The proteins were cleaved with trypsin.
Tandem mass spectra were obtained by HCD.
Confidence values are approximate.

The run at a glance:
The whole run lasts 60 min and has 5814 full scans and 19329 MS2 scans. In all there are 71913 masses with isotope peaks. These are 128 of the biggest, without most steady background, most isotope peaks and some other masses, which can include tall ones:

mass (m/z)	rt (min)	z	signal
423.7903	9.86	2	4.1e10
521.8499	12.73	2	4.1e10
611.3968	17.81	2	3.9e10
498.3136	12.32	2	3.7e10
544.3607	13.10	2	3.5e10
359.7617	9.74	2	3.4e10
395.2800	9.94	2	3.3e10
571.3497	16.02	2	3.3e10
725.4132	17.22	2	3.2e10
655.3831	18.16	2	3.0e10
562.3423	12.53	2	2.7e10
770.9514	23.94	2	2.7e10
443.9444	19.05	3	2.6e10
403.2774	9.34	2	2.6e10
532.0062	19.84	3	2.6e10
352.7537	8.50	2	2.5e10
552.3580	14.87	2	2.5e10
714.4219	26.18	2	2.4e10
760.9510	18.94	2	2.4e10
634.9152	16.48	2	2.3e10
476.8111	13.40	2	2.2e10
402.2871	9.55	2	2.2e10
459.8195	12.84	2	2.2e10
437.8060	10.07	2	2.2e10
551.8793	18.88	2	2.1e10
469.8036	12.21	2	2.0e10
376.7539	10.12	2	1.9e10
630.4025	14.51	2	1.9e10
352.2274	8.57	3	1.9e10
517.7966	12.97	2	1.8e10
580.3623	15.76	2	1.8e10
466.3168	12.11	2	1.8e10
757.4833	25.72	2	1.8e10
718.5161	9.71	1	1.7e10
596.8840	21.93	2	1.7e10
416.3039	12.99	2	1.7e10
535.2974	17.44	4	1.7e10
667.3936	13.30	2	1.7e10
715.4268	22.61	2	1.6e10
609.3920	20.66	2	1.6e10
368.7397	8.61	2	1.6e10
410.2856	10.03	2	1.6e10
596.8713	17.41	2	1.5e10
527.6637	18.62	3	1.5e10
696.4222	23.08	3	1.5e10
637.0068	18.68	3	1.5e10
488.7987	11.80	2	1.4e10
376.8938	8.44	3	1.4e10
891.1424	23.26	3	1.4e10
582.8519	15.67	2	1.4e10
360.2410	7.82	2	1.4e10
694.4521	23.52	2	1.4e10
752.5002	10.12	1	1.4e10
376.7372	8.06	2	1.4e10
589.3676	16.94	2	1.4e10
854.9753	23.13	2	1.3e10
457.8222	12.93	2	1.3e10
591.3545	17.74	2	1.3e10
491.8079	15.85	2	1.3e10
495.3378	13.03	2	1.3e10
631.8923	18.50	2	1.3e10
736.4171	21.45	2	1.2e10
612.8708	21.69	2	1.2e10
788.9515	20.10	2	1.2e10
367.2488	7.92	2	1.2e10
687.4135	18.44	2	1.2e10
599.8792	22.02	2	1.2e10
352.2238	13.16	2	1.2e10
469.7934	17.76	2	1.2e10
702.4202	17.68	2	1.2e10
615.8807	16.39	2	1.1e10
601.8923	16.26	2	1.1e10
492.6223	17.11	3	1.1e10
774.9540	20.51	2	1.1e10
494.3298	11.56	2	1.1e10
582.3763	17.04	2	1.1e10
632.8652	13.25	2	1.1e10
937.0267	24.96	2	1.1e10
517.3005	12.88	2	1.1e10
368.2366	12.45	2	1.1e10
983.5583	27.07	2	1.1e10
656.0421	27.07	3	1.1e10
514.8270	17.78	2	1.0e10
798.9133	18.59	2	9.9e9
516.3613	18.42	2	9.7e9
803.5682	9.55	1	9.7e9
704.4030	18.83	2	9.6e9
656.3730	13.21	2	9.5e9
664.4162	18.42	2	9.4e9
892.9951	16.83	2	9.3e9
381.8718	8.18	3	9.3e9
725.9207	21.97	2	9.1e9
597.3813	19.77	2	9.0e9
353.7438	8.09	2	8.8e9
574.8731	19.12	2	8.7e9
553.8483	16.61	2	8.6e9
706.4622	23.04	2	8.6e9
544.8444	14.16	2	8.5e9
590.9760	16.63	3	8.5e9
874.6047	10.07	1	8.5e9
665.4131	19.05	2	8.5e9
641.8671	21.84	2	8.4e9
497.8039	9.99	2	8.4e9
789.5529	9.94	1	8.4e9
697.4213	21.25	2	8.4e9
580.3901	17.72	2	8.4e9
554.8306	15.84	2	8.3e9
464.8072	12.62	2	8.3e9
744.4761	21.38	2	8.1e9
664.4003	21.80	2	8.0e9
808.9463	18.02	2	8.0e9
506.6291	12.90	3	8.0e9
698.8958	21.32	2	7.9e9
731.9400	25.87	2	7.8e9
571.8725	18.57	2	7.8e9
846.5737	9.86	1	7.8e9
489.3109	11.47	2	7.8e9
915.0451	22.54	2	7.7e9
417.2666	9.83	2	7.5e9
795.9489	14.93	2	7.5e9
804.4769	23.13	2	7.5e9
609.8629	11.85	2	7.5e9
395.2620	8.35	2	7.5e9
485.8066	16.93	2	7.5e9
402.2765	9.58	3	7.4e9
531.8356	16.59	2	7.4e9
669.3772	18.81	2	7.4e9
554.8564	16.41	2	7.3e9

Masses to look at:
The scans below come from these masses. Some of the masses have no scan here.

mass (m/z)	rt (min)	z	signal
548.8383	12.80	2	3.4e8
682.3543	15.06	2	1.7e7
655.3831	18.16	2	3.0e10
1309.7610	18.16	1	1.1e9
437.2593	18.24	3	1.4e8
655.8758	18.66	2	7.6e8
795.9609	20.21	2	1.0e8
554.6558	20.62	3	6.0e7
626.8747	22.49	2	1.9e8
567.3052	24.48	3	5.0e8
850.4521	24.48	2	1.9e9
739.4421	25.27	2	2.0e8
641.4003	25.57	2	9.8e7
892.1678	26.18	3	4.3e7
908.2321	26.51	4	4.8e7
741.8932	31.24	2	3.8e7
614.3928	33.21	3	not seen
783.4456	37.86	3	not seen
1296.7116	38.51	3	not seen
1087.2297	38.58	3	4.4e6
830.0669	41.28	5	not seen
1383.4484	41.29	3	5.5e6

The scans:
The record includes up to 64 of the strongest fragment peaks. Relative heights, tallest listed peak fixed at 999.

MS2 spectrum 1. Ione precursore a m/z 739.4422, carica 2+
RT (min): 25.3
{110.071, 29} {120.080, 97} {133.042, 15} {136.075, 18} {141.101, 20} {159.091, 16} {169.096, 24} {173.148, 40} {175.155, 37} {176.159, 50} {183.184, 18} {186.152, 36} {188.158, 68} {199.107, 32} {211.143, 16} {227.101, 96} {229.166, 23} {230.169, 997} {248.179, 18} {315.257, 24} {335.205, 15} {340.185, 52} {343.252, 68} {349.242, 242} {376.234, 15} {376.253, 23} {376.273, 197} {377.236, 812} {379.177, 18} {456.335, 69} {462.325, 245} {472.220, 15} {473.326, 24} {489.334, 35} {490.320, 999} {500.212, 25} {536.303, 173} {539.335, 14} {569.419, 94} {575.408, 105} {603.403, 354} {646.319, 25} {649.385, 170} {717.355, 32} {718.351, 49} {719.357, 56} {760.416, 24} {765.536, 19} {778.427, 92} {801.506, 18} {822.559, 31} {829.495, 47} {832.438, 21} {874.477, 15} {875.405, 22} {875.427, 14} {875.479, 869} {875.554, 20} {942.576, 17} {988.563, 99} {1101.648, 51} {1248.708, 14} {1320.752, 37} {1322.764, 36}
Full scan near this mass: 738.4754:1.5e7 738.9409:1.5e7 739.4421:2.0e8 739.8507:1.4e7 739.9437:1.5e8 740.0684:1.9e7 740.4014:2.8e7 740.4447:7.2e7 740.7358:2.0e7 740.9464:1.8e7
Explained peaks: y1 +K(tmt) at 376.273, y2 +C(cam) at 536.303, y3 +L at 649.385, y4 +E at 778.427, y5 +P at 875.479, y6 +I at 988.563, y7 +L at 1101.648, b1 +(tmt)-F at 377.236, b2 +L at 490.320, b3 +I at 603.403, b5 +PE at 829.495, b6 +L at 942.576, y4-H2O at 760.416, a1 at 349.242, a2 at 462.325, a3 at 575.408, a5 at 801.506, internal PE-CO at 199.107, internal IP at 211.143, internal PE at 227.101, internal IPE at 340.185, internal PELC(cam) at 500.212, imm(F) at 120.080, imm(C(cam)) at 133.042, cleaved tag at 230.169
Match: (tmt)-FLIPELC(cam)K(tmt) [99%]

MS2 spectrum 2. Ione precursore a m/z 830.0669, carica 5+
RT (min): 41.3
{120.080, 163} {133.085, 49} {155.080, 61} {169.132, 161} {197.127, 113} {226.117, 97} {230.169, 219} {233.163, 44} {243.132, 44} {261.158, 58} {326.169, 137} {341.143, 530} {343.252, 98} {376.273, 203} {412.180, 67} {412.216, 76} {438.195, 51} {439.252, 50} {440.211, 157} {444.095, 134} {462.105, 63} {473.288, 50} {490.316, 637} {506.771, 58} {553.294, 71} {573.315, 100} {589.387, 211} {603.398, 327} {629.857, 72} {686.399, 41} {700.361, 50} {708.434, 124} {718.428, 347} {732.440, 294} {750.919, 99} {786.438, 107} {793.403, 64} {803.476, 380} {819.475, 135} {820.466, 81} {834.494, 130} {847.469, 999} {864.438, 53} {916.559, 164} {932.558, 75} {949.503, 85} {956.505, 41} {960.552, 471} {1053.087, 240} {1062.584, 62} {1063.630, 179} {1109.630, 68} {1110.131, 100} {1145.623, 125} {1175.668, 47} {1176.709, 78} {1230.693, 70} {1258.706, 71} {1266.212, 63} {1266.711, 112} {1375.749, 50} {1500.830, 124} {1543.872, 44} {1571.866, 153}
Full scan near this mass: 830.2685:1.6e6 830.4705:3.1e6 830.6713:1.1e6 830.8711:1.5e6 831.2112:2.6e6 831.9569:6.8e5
Explained peaks: y1 +K(tmt) at 376.273, y3 +LN at 603.398, y4 +E at 732.440, y5 +A at 803.476, y6 +L at 916.559, y7 +F at 1063.630, y8 +I at 1176.709, b1 +(tmt)-L at 343.252, b2 +F at 490.316, b3 +V at 589.387, b4 +E at 718.428, b5 +E at 847.469, b6 +I at 960.552, b12^2 at 834.494, b16^2 at 1053.087, b17^2 +I at 1109.630, b19^2 +LE at 1230.693, b20^2 +A at 1266.212, y2-NH3 at 473.288, a5 at 819.475, a6 at 932.558, internal PG at 155.080, internal PV-CO at 169.132, internal PV at 197.127, internal PQ at 226.117, internal IF-CO at 233.163, internal EI at 243.132, internal IF at 261.158, internal PVE at 326.169, internal PQD at 341.143, internal PPQD at 438.195, internal EIPV at 439.252, internal PGADV at 440.211, internal PGADVI at 553.294, internal PVEIIR at 708.434, imm(F) at 120.080, cleaved tag at 230.169, b17^2 isotope at 1110.131, b20^2 isotope at 1266.711
Match: (tmt)-LFVEEIPVEIIRPPQDILEAPGADVIFLAELNK(tmt) [99%]

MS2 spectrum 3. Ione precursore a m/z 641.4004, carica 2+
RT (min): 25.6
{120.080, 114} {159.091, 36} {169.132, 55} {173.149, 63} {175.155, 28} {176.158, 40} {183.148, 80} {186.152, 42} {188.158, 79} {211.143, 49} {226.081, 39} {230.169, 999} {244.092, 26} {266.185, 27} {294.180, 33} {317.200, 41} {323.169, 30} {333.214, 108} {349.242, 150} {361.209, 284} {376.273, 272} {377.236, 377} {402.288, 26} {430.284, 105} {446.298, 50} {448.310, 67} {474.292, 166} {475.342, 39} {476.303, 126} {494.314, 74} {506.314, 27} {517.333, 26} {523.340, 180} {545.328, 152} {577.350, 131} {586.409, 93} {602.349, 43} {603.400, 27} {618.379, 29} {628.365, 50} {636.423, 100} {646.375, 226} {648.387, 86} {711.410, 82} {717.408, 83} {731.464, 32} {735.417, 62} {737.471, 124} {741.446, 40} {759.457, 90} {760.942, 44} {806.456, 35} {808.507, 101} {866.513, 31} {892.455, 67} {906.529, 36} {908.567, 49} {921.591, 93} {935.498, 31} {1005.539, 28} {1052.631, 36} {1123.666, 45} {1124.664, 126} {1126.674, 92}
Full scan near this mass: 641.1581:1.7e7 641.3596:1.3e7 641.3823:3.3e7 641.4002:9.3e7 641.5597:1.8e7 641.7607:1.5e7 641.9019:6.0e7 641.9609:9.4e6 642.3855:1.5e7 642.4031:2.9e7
Explained peaks: y1 +K(tmt) at 376.273, y2 +F at 523.340, y3 +L at 636.423, y4 +T at 737.471, y5 +A at 808.507, y6 +L at 921.591, b1 +(tmt)-M at 361.209, b2 +L at 474.292, b3 +A at 545.328, b4 +T at 646.375, b5 +L at 759.457, b6 +F at 906.529, y2-NH3 at 506.314, b4-H2O at 628.365, b5-H2O at 741.446, a1 at 333.214, a2 at 446.298, a3 at 517.333, a4 at 618.379, a5 at 731.464, imm(F) at 120.080, cleaved tag at 230.169
Match: (tmt)-MLATLFK(tmt) [99%]

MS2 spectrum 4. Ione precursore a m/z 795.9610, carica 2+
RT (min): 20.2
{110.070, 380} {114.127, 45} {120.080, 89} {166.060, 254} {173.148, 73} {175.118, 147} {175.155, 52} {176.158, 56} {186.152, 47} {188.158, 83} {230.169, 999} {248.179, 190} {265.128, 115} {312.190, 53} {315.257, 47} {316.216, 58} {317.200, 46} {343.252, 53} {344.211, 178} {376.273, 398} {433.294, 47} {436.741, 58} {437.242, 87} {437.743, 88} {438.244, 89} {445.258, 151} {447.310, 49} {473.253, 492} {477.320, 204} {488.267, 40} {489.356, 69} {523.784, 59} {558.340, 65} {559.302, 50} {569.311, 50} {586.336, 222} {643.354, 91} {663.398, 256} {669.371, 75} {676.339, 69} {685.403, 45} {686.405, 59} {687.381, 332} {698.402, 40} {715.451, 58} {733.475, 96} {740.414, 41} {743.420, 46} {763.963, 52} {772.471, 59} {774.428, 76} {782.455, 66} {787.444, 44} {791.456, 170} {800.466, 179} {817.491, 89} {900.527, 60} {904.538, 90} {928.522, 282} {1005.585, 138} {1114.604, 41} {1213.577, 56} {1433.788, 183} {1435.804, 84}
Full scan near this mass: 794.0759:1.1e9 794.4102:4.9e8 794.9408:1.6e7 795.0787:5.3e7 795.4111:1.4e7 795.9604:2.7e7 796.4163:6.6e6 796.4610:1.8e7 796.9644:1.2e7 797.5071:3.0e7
Explained peaks: y1 +K(tmt) at 376.273, y2 +T at 477.320, y3 +W at 663.398, y4 +Q at 791.456, y5 +L at 904.538, y6 +T at 1005.585, b1 +(tmt)-N at 344.211, b2 +E at 473.253, b3 +I at 586.336, b4 +T at 687.381, b5 +L at 800.466, b6 +Q at 928.522, b7 +W at 1114.604, y4-NH3 at 774.428, b3-NH3 at 569.311, b4-H2O at 669.371, b5-H2O at 782.455, a1 at 316.216, a2 at 445.258, a3 at 558.340, a5 at 772.471, a6 at 900.527, precursor-NH3^2 at 787.444, cleaved tag at 230.169
Match: (tmt)-NEITLQWTK(tmt) [90%]

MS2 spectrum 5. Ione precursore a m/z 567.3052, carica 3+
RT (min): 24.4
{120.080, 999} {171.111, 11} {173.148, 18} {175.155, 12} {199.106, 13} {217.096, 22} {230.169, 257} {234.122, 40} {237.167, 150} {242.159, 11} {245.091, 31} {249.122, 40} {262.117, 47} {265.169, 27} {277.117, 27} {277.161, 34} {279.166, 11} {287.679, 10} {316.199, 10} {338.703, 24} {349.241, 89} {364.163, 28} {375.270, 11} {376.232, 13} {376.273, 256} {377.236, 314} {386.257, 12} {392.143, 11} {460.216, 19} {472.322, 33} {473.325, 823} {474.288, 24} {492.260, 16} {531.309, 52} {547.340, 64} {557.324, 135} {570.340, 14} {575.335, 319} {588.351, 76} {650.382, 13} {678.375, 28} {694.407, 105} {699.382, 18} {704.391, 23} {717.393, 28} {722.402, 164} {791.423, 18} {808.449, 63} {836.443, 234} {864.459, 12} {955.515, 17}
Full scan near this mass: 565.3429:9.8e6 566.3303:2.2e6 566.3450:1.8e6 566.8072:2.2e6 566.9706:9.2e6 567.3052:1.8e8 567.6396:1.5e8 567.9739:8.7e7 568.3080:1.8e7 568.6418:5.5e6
Explained peaks: y1 +K(tmt) at 376.273, y2 +P at 473.325, y2^2 at 237.167, y3 +D at 588.351, y4 +E at 717.393, y5 +F at 864.459, b1 +(tmt)-F at 377.236, b2 +P at 474.288, b3 +T at 575.335, b4 +F at 722.402, b5 +N at 836.443, y3-H2O at 570.340, y4-H2O at 699.382, b3-H2O at 557.324, b4-H2O at 704.391, a1 at 349.241, a3 at 547.340, a4 at 694.407, a5 at 808.449, internal PT-CO at 171.111, internal PT at 199.106, internal FN-CO at 234.122, internal TF at 249.122, internal FN at 262.117, internal FE at 277.117, internal FED at 392.143, internal PTFN at 460.216, imm(F) at 120.080, cleaved tag at 230.169
Match: (tmt)-FPTFNFEDPK(tmt) [99%]

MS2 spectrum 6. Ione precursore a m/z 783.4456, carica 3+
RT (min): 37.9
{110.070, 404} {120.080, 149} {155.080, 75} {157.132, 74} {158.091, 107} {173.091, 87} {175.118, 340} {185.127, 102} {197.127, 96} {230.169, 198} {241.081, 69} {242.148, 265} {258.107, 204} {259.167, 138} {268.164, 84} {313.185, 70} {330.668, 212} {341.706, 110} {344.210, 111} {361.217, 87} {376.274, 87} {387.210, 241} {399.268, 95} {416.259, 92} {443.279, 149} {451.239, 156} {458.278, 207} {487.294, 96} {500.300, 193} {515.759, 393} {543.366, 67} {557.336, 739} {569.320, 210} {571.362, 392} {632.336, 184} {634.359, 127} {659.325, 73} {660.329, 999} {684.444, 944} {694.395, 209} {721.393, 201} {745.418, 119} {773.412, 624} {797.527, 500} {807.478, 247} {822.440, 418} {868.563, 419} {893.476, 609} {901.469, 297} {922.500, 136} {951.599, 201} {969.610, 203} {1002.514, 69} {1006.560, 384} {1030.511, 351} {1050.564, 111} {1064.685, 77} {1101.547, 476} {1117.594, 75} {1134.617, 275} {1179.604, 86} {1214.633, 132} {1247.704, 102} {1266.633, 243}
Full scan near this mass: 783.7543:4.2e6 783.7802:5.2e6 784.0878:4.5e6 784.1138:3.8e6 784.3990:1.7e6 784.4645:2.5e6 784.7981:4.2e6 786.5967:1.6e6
Explained peaks: y1 +R at 175.118, y3 +SV at 361.217, y5 +PV at 557.336, y6 +H at 694.395, y7 +L at 807.478, y8 +D at 922.500, y9 +Q at 1050.564, y10 +E at 1179.604, y11 +S at 1266.633, b2 +(tmt)-VE at 458.278, b3 +L at 571.362, b4 +L at 684.444, b5 +L at 797.527, b6 +A at 868.563, b7 +T at 969.610, y1-NH3 at 158.091, b7-H2O at 951.599, b8-H2O at 1064.685, a3 at 543.366, imm(H) at 110.070, cleaved tag at 230.169
Match: (tmt)-VELLLATISEQDLHPVSVR [99%]

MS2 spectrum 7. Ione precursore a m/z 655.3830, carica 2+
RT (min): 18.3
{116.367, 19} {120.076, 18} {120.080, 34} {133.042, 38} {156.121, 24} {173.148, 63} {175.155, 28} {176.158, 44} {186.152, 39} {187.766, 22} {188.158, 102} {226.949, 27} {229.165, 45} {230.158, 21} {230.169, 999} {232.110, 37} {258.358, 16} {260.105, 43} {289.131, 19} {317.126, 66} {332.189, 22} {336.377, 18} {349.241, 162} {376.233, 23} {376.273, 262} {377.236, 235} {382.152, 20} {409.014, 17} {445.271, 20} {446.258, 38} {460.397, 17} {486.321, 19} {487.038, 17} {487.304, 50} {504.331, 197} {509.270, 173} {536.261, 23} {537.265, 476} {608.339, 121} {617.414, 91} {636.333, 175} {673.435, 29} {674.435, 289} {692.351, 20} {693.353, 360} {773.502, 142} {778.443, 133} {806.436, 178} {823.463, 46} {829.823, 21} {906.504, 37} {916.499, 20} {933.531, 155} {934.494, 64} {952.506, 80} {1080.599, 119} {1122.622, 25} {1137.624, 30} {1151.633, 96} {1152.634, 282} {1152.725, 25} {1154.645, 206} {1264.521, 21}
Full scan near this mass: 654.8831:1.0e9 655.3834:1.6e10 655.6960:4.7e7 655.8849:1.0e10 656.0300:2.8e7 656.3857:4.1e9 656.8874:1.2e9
Explained peaks: y1 +K(tmt) at 376.273, y2 +Q at 504.331, y3 +L at 617.414, y4 +G at 674.435, y5 +V at 773.502, y6 +C(cam) at 933.531, b1 +(tmt)-F at 377.236, b2 +C(cam) at 537.265, b3 +V at 636.333, b4 +G at 693.353, b5 +L at 806.436, b6 +Q at 934.494, y2-H2O at 486.321, y2-NH3 at 487.304, a1 at 349.241, a2 at 509.270, a3 at 608.339, a5 at 778.443, a6 at 906.504, internal C(cam)V-CO at 232.110, internal C(cam)V at 260.105, internal C(cam)VG at 317.126, imm(F) at 120.080, imm(C(cam)) at 133.042, cleaved tag at 230.169
Match: (tmt)-FC(cam)VGLQK(tmt) [99%]

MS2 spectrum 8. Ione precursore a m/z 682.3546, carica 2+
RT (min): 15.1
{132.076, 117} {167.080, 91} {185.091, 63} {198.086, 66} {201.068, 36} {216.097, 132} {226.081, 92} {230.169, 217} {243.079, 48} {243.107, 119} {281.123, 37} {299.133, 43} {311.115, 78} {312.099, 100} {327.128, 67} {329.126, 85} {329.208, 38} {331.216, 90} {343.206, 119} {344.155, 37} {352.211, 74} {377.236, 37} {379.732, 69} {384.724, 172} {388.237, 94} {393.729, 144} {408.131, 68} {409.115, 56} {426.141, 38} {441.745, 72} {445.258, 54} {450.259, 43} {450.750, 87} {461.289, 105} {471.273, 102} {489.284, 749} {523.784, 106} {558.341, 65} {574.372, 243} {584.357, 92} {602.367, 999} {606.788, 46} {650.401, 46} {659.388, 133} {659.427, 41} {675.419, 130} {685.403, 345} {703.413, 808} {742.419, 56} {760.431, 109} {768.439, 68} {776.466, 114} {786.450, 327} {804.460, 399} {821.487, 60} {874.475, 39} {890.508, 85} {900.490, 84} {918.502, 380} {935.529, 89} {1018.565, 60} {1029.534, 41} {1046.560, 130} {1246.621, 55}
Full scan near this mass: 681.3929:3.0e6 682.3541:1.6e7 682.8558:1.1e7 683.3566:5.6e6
Explained peaks: none made
Match: no reliable match

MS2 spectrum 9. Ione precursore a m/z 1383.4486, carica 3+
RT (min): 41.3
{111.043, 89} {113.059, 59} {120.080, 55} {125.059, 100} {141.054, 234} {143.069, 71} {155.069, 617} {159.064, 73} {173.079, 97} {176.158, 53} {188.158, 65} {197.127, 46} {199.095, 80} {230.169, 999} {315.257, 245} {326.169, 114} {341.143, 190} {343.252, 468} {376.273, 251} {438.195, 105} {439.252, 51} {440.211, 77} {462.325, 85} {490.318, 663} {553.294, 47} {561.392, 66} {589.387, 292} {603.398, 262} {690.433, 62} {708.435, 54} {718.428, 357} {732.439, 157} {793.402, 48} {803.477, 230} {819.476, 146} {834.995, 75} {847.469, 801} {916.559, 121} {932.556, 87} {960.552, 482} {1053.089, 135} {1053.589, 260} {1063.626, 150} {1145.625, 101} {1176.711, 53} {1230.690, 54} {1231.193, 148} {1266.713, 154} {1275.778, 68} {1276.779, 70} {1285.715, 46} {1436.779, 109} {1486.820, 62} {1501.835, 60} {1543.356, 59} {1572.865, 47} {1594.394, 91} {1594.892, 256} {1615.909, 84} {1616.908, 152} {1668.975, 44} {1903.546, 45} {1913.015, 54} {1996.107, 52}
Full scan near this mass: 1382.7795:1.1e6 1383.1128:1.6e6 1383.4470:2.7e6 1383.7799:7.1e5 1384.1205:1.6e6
Explained peaks: y1 +K(tmt) at 376.273, y3 +LN at 603.398, y4 +E at 732.439, y5 +A at 803.477, y6 +L at 916.559, y7 +F at 1063.626, y8 +I at 1176.711, y9 +V at 1275.778, y13 at 1615.909, b1 +(tmt)-L at 343.252, b2 +F at 490.318, b3 +V at 589.387, b4 +E at 718.428, b5 +E at 847.469, b6 +I at 960.552, b9 +PVE at 1285.715, b16^2 at 1053.089, b19^2 +ILE at 1230.690, y12-NH3 at 1501.835, y25-H2O^2 at 1486.820, a1 at 315.257, a2 at 462.325, a3 at 561.392, a4 at 690.433, a5 at 819.476, a6 at 932.556, internal PV at 197.127, internal PVE at 326.169, internal PQD at 341.143, internal PPQD at 438.195, internal EIPV at 439.252, internal PGADV at 440.211, internal PGADVI at 553.294, internal PVEIIR at 708.435, imm(F) at 120.080, cleaved tag at 230.169, b16^2 isotope at 1053.589, b19^2 isotope at 1231.193, y9 isotope at 1276.779, y13 isotope at 1616.908
Match: (tmt)-LFVEEIPVEIIRPPQDILEAPGADVIFLAELNK(tmt) as its M+2 isotope [90%]; else (tmt)-LFVEEIPVEIIRPPQ(deam)DILEAPGADVIFLAELNK(tmt) as its M+1 isotope [10%]
Deamidation and a 13C precursor both add about 1 Da.

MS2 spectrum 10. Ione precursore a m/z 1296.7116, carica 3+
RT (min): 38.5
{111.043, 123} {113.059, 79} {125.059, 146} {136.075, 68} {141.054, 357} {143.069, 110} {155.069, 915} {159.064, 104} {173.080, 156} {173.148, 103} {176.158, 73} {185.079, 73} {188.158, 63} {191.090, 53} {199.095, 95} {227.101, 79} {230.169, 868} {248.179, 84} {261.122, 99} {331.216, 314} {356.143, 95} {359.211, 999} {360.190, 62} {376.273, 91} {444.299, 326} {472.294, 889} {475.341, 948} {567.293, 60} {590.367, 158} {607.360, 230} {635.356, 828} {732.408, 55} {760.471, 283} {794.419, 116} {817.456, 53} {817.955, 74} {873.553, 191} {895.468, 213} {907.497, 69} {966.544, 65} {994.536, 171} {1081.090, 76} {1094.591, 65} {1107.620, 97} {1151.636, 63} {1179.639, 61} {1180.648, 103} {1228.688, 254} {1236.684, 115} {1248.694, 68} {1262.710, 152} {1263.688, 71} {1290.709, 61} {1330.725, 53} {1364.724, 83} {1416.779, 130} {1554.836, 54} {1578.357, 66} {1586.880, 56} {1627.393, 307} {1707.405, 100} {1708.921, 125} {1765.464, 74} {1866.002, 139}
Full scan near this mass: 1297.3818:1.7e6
Explained peaks: y2 +K(tmt)V at 475.341, y3 +D at 590.367, y5 +GL at 760.471, y6 +L at 873.553, y9 +PEE at 1228.688, y11 +ST at 1416.779, y13 +GI at 1586.880, y26^2 at 1578.357, b1 +(tmt)-E at 359.211, b2 +I at 472.294, b3 +Y at 635.356, b4 +P at 732.408, b5 +Y at 895.468, b6 +V at 994.536, b7 +I at 1107.620, b9 +QE at 1364.724, b11^2 +LR at 817.456, b16^2 at 1094.591, b18^2 +LG at 1179.639, b13-H2O^2 at 907.497, a1 at 331.216, a2 at 444.299, a3 at 607.360, a6 at 966.544, precursor-NH3^3 at 1290.709, internal PE at 227.101, internal YP at 261.122, internal PEE at 356.143, internal PYV at 360.190, imm(Y) at 136.075, cleaved tag at 230.169, b11^2 isotope at 817.955
Match: (tmt)-EIYPYVIQELRPTLNELGISTPEELGLDK(tmt)V as its M+1 isotope [60%]; else (tmt)-EIYPYVIQELRPTLN(deam)ELGISTPEELGLDK(tmt)V [30%]

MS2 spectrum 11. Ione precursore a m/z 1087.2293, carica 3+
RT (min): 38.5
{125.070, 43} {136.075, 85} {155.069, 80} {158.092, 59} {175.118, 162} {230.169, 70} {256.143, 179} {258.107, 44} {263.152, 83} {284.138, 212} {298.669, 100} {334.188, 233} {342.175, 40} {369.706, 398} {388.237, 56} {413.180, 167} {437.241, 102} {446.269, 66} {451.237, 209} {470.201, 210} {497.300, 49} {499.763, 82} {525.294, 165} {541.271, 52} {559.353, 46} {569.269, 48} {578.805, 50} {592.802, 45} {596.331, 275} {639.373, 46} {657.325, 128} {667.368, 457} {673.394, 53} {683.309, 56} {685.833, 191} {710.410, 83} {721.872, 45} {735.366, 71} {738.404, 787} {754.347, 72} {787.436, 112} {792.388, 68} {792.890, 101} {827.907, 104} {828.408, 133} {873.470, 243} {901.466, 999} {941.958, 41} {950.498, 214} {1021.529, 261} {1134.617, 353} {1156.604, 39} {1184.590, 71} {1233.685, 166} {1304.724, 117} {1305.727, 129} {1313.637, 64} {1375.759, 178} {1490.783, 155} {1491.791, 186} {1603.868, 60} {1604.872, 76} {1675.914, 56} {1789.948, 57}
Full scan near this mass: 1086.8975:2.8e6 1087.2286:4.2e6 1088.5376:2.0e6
Explained peaks: y1 +R at 175.118, y4 +SAL at 446.269, y5 +L at 559.353, y6 +N at 673.394, y7 +N at 787.436, y8 +Y at 950.498, y9 +A at 1021.529, y10 +L at 1134.617, y11 +V at 1233.685, y12 +A at 1304.724, y13 +A at 1375.759, y14 +D at 1490.783, y15 +L at 1603.868, b2 +(tmt)-AS at 388.237, b3 +H at 525.294, b3^2 at 263.152, b4 +A at 596.331, b4^2 at 298.669, b5 +A at 667.368, b5^2 at 334.188, b6 +A at 738.404, b6^2 at 369.706, b7 +Y at 901.466, b7^2 at 451.237, b8^2 +P at 499.763, b9 +W at 1184.590, b9^2 at 592.802, b10 +E at 1313.637, b10^2 at 657.325, b11^2 +G at 685.833, b12^2 +V at 735.366, b13^2 +N at 792.388, b14^2 +A at 827.907, b16^2 +LD at 941.958, y1-NH3 at 158.092, a3 at 497.300, a5 at 639.373, a6 at 710.410, a7 at 873.470, a9 at 1156.604, internal PW-CO at 256.143, internal DAA at 258.107, internal PW at 284.138, internal NNL at 342.175, internal PWE at 413.180, internal PWEG at 470.201, internal PWEGV at 569.269, internal PWEGVN at 683.309, imm(Y) at 136.075, cleaved tag at 230.169, b13^2 isotope at 792.890, b14^2 isotope at 828.408, y12 isotope at 1305.727, y14 isotope at 1491.791, y15 isotope at 1604.872
Match: (tmt)-ASHAAAYPWEGVNALDAAVLAYNNLSALR as its M+2 isotope [99%]

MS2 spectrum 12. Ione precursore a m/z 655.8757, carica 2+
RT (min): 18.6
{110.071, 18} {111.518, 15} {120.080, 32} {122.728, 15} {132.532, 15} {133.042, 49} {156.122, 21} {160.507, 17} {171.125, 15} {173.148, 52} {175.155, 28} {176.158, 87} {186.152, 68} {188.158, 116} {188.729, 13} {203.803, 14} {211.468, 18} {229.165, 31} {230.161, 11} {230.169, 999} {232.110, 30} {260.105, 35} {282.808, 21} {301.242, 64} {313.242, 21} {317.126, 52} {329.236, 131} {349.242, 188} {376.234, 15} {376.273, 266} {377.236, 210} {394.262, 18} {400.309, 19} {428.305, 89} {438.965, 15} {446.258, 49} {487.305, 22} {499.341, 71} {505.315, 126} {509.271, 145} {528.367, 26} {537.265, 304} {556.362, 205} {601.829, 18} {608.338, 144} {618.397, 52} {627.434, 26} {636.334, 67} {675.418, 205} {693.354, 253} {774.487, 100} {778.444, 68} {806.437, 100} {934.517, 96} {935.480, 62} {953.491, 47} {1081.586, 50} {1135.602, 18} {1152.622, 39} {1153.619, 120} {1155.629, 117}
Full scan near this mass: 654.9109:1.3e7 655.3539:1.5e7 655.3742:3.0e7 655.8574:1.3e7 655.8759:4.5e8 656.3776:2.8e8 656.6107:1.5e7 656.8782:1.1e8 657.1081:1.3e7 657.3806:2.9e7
Against scan 7, this peptide measures about 0.99 Da heavier. Shared peaks include scan 7's b1, b2, b3, b4, b5 and y1. Shifted by that mass: that scan's b6 to 935.480, y2 to 505.315, y3 to 618.397, y4 to 675.418, y5 to 774.487.
Explained peaks: y1 +K(tmt) at 376.273, y2 +Q(deam) at 505.315, y3 +L at 618.397, y4 +G at 675.418, y5 +V at 774.487, y6 +C(cam) at 934.517, b1 +(tmt)-F at 377.236, b2 +C(cam) at 537.265, b3 +V at 636.334, b4 +G at 693.354, b5 +L at 806.437, b6 +Q(deam) at 935.480, y2-H2O at 487.305, a1 at 349.242, a2 at 509.271, a3 at 608.338, a5 at 778.444, internal C(cam)V-CO at 232.110, internal C(cam)V at 260.105, internal C(cam)VG at 317.126, imm(F) at 120.080, imm(C(cam)) at 133.042, cleaved tag at 230.169
Match: (tmt)-FC(cam)VGLQ(deam)K(tmt) [99%]

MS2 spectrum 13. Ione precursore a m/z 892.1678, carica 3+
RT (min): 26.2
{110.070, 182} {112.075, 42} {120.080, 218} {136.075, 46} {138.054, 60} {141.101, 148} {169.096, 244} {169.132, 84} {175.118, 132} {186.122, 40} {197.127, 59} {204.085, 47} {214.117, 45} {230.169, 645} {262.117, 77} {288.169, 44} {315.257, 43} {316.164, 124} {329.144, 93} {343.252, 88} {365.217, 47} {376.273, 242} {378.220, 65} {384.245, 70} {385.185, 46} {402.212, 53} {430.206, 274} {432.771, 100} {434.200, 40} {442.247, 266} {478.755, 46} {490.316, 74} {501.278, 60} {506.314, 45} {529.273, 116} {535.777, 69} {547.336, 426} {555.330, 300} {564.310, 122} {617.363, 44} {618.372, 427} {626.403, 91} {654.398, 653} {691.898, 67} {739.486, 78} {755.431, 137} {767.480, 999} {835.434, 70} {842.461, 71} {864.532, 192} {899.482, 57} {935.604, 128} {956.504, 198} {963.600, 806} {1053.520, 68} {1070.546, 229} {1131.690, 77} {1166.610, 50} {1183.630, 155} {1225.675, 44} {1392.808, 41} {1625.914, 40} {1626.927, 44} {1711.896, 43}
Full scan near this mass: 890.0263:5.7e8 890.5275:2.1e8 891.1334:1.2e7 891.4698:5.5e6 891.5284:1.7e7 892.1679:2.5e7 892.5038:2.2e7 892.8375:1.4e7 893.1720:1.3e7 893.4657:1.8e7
Explained peaks: y1 +K(tmt) at 376.273, y2 +N at 490.316, y3 +G at 547.336, y4 +A at 618.372, y5 +H at 755.431, y5^2 at 378.220, y6 +S at 842.461, y7 +G at 899.482, y8 +G at 956.504, y8^2 at 478.755, y9 +N at 1070.546, y9^2 at 535.777, y10 +I at 1183.630, y15 at 1711.896, b2 +(tmt)-PD at 442.247, b3 +L at 555.330, b4 +V at 654.398, b5 +L at 767.480, b6 +P at 864.532, b7 +V at 963.600, b9 +PA at 1131.690, b11 +FN at 1392.808, y9-NH3 at 1053.520, y10-NH3 at 1166.610, a4 at 626.403, a5 at 739.486, a7 at 935.604, internal PA-CO at 141.101, internal PA at 169.096, internal PV-CO at 169.132, internal NV-CO at 186.122, internal PV at 197.127, internal NV at 214.117, internal FN at 262.117, internal PAF at 316.164, internal PVPA at 365.217, internal PAFN at 430.206, internal PAFNV at 529.273, imm(H) at 110.070, imm(F) at 120.080, cleaved tag at 230.169
Match: (tmt)-PDLVLPVPAFNVINGGSHAGNK(tmt) [99%]

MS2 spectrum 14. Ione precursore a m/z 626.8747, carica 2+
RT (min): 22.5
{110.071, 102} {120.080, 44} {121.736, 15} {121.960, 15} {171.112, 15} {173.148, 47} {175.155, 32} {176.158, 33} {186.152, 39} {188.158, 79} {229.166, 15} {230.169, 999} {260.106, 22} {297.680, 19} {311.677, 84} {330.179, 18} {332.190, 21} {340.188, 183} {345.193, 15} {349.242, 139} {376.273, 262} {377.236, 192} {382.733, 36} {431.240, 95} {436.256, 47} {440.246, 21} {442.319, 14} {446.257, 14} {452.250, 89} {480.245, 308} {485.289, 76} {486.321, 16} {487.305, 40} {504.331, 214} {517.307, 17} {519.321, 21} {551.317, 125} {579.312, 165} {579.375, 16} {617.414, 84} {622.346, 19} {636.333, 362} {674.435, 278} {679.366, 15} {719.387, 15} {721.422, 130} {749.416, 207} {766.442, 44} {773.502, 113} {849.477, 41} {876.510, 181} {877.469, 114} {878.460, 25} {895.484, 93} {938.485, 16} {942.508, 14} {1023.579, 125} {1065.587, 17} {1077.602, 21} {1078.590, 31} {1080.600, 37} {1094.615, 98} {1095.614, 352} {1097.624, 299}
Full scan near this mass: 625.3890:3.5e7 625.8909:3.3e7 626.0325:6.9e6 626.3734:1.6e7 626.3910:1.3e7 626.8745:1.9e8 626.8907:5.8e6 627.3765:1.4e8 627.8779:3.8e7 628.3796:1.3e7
Relative to scan 7, this peptide measures about 57.02 Da lighter. The peaks in common include scan 7's b1, y1, y2, y3, y4 and y5. Moved by the same mass: that scan's b2 to 480.245, b3 to 579.312, b4 to 636.333, b5 to 749.416, b6 to 877.469.
Explained peaks: y1 +K(tmt) at 376.273, y2 +Q at 504.331, y3 +L at 617.414, y4 +G at 674.435, y5 +V at 773.502, y6 +C at 876.510, b1 +(tmt)-F at 377.236, b2 +C at 480.245, b3 +V at 579.312, b4 +G at 636.333, b5 +L at 749.416, b6 +Q at 877.469, y2-H2O at 486.321, y2-NH3 at 487.305, a1 at 349.242, a2 at 452.250, a3 at 551.317, a5 at 721.422, a6 at 849.477, internal GL at 171.112, internal CVG at 260.106, imm(F) at 120.080, cleaved tag at 230.169
Match: (tmt)-FCVGLQK(tmt) [99%]

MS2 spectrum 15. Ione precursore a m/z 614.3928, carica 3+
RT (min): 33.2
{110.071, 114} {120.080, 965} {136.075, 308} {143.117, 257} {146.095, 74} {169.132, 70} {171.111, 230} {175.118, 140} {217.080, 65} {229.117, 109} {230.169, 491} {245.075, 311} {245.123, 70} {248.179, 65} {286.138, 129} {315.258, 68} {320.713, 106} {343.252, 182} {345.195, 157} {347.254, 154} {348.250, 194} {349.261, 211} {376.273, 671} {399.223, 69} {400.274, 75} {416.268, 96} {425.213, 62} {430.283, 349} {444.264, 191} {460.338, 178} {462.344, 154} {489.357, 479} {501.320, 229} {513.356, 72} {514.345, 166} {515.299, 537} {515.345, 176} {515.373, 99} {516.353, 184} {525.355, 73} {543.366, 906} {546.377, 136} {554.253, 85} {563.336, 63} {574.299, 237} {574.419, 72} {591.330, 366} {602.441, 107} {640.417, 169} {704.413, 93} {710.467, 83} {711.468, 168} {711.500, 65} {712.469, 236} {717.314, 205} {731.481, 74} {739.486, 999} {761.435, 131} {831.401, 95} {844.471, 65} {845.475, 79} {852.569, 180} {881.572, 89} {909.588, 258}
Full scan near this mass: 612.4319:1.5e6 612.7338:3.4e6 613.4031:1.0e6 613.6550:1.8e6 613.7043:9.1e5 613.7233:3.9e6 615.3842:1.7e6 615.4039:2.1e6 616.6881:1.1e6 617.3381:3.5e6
Explained peaks: none made
Match: unidentified

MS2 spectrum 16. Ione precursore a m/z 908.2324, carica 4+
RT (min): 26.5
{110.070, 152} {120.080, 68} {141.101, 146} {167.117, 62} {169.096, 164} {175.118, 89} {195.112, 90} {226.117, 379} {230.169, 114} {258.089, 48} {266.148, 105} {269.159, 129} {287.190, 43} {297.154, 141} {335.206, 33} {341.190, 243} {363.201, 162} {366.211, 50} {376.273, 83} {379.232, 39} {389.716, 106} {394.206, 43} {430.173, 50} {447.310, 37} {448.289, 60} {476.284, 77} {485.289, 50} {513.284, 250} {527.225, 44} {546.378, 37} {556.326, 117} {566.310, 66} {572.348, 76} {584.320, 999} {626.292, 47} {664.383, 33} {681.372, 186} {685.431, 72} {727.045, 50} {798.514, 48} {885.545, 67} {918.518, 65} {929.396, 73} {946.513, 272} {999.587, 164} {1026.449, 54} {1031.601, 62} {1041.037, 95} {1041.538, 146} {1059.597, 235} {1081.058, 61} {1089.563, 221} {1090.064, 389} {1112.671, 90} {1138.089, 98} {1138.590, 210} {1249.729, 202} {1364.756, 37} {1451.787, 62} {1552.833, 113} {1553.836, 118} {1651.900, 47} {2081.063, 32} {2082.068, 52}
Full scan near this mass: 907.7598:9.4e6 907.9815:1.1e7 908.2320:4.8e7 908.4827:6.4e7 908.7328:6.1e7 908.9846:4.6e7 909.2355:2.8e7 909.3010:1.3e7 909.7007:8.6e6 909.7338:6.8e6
Explained peaks: y1 +R at 175.118, y5 at 572.348, y6 +L at 685.431, y7 +L at 798.514, y8 +S at 885.545, y9 +N at 999.587, y10 +L at 1112.671, y11 +H at 1249.729, y12 +D at 1364.756, y13 +S at 1451.787, y14 +T at 1552.833, y15 +V at 1651.900, y19 at 2081.063, y19^2 at 1041.037, y20^2 +P at 1089.563, y21^2 +P at 1138.089, b1 +(tmt)-G at 287.190, b3 +PE at 513.284, b4 +A at 584.320, b5 +P at 681.372, b8 +PPA at 946.513, b9 +L at 1059.597, y20-NH3^2 at 1081.058, b4-H2O at 566.310, a3 at 485.289, a4 at 556.326, a8 at 918.518, a9 at 1031.601, internal AP-CO at 141.101, internal PP-CO at 167.117, internal AP at 169.096, internal PP at 195.112, internal PAG at 226.117, internal PC(cam) at 258.089, internal APP at 266.148, internal PAGA at 297.154, internal APPP at 363.201, internal PPAL at 379.232, internal PAGAP at 394.206, internal PC(cam)TA at 430.173, internal PPPAL at 476.284, internal PPC(cam)TA at 527.225, internal PPC(cam)TAV at 626.292, imm(H) at 110.070, cleaved tag at 230.169, y19^2 isotope at 1041.538, y20^2 isotope at 1090.064, y21^2 isotope at 1138.590, y14 isotope at 1553.836, y19 isotope at 2082.068
Match: (tmt)-GPEAPPPALPAGAPPPC(cam)TAVTSDHLNSLLGNILR [99%]

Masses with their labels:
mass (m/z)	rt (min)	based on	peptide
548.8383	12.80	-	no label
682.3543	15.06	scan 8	no label
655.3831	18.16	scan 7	(tmt)-FC(cam)VGLQK(tmt)
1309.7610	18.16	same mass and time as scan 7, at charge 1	(tmt)-FC(cam)VGLQK(tmt)
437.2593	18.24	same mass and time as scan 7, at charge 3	(tmt)-FC(cam)VGLQK(tmt)
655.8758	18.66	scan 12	(tmt)-FC(cam)VGLQ(deam)K(tmt)
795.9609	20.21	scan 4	(tmt)-NEITLQWTK(tmt)
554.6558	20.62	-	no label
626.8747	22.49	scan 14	(tmt)-FCVGLQK(tmt)
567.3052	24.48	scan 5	(tmt)-FPTFNFEDPK(tmt)
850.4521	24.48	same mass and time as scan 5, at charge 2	(tmt)-FPTFNFEDPK(tmt)
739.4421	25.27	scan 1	(tmt)-FLIPELC(cam)K(tmt)
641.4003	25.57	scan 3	(tmt)-MLATLFK(tmt)
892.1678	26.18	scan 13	(tmt)-PDLVLPVPAFNVINGGSHAGNK(tmt)
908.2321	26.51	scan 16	(tmt)-GPEAPPPALPAGAPPPC(cam)TAVTSDHLNSLLGNILR
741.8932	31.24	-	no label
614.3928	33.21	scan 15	no label
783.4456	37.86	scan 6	(tmt)-VELLLATISEQDLHPVSVR
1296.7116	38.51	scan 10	(tmt)-EIYPYVIQELRPTLNELGISTPEELGLDK(tmt)V as its M+1 isotope (modification uncertain)
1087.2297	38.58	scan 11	(tmt)-ASHAAAYPWEGVNALDAAVLAYNNLSALR as its M+2 isotope
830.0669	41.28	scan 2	(tmt)-LFVEEIPVEIIRPPQDILEAPGADVIFLAELNK(tmt)
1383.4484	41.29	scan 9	(tmt)-LFVEEIPVEIIRPPQDILEAPGADVIFLAELNK(tmt) as its M+2 isotope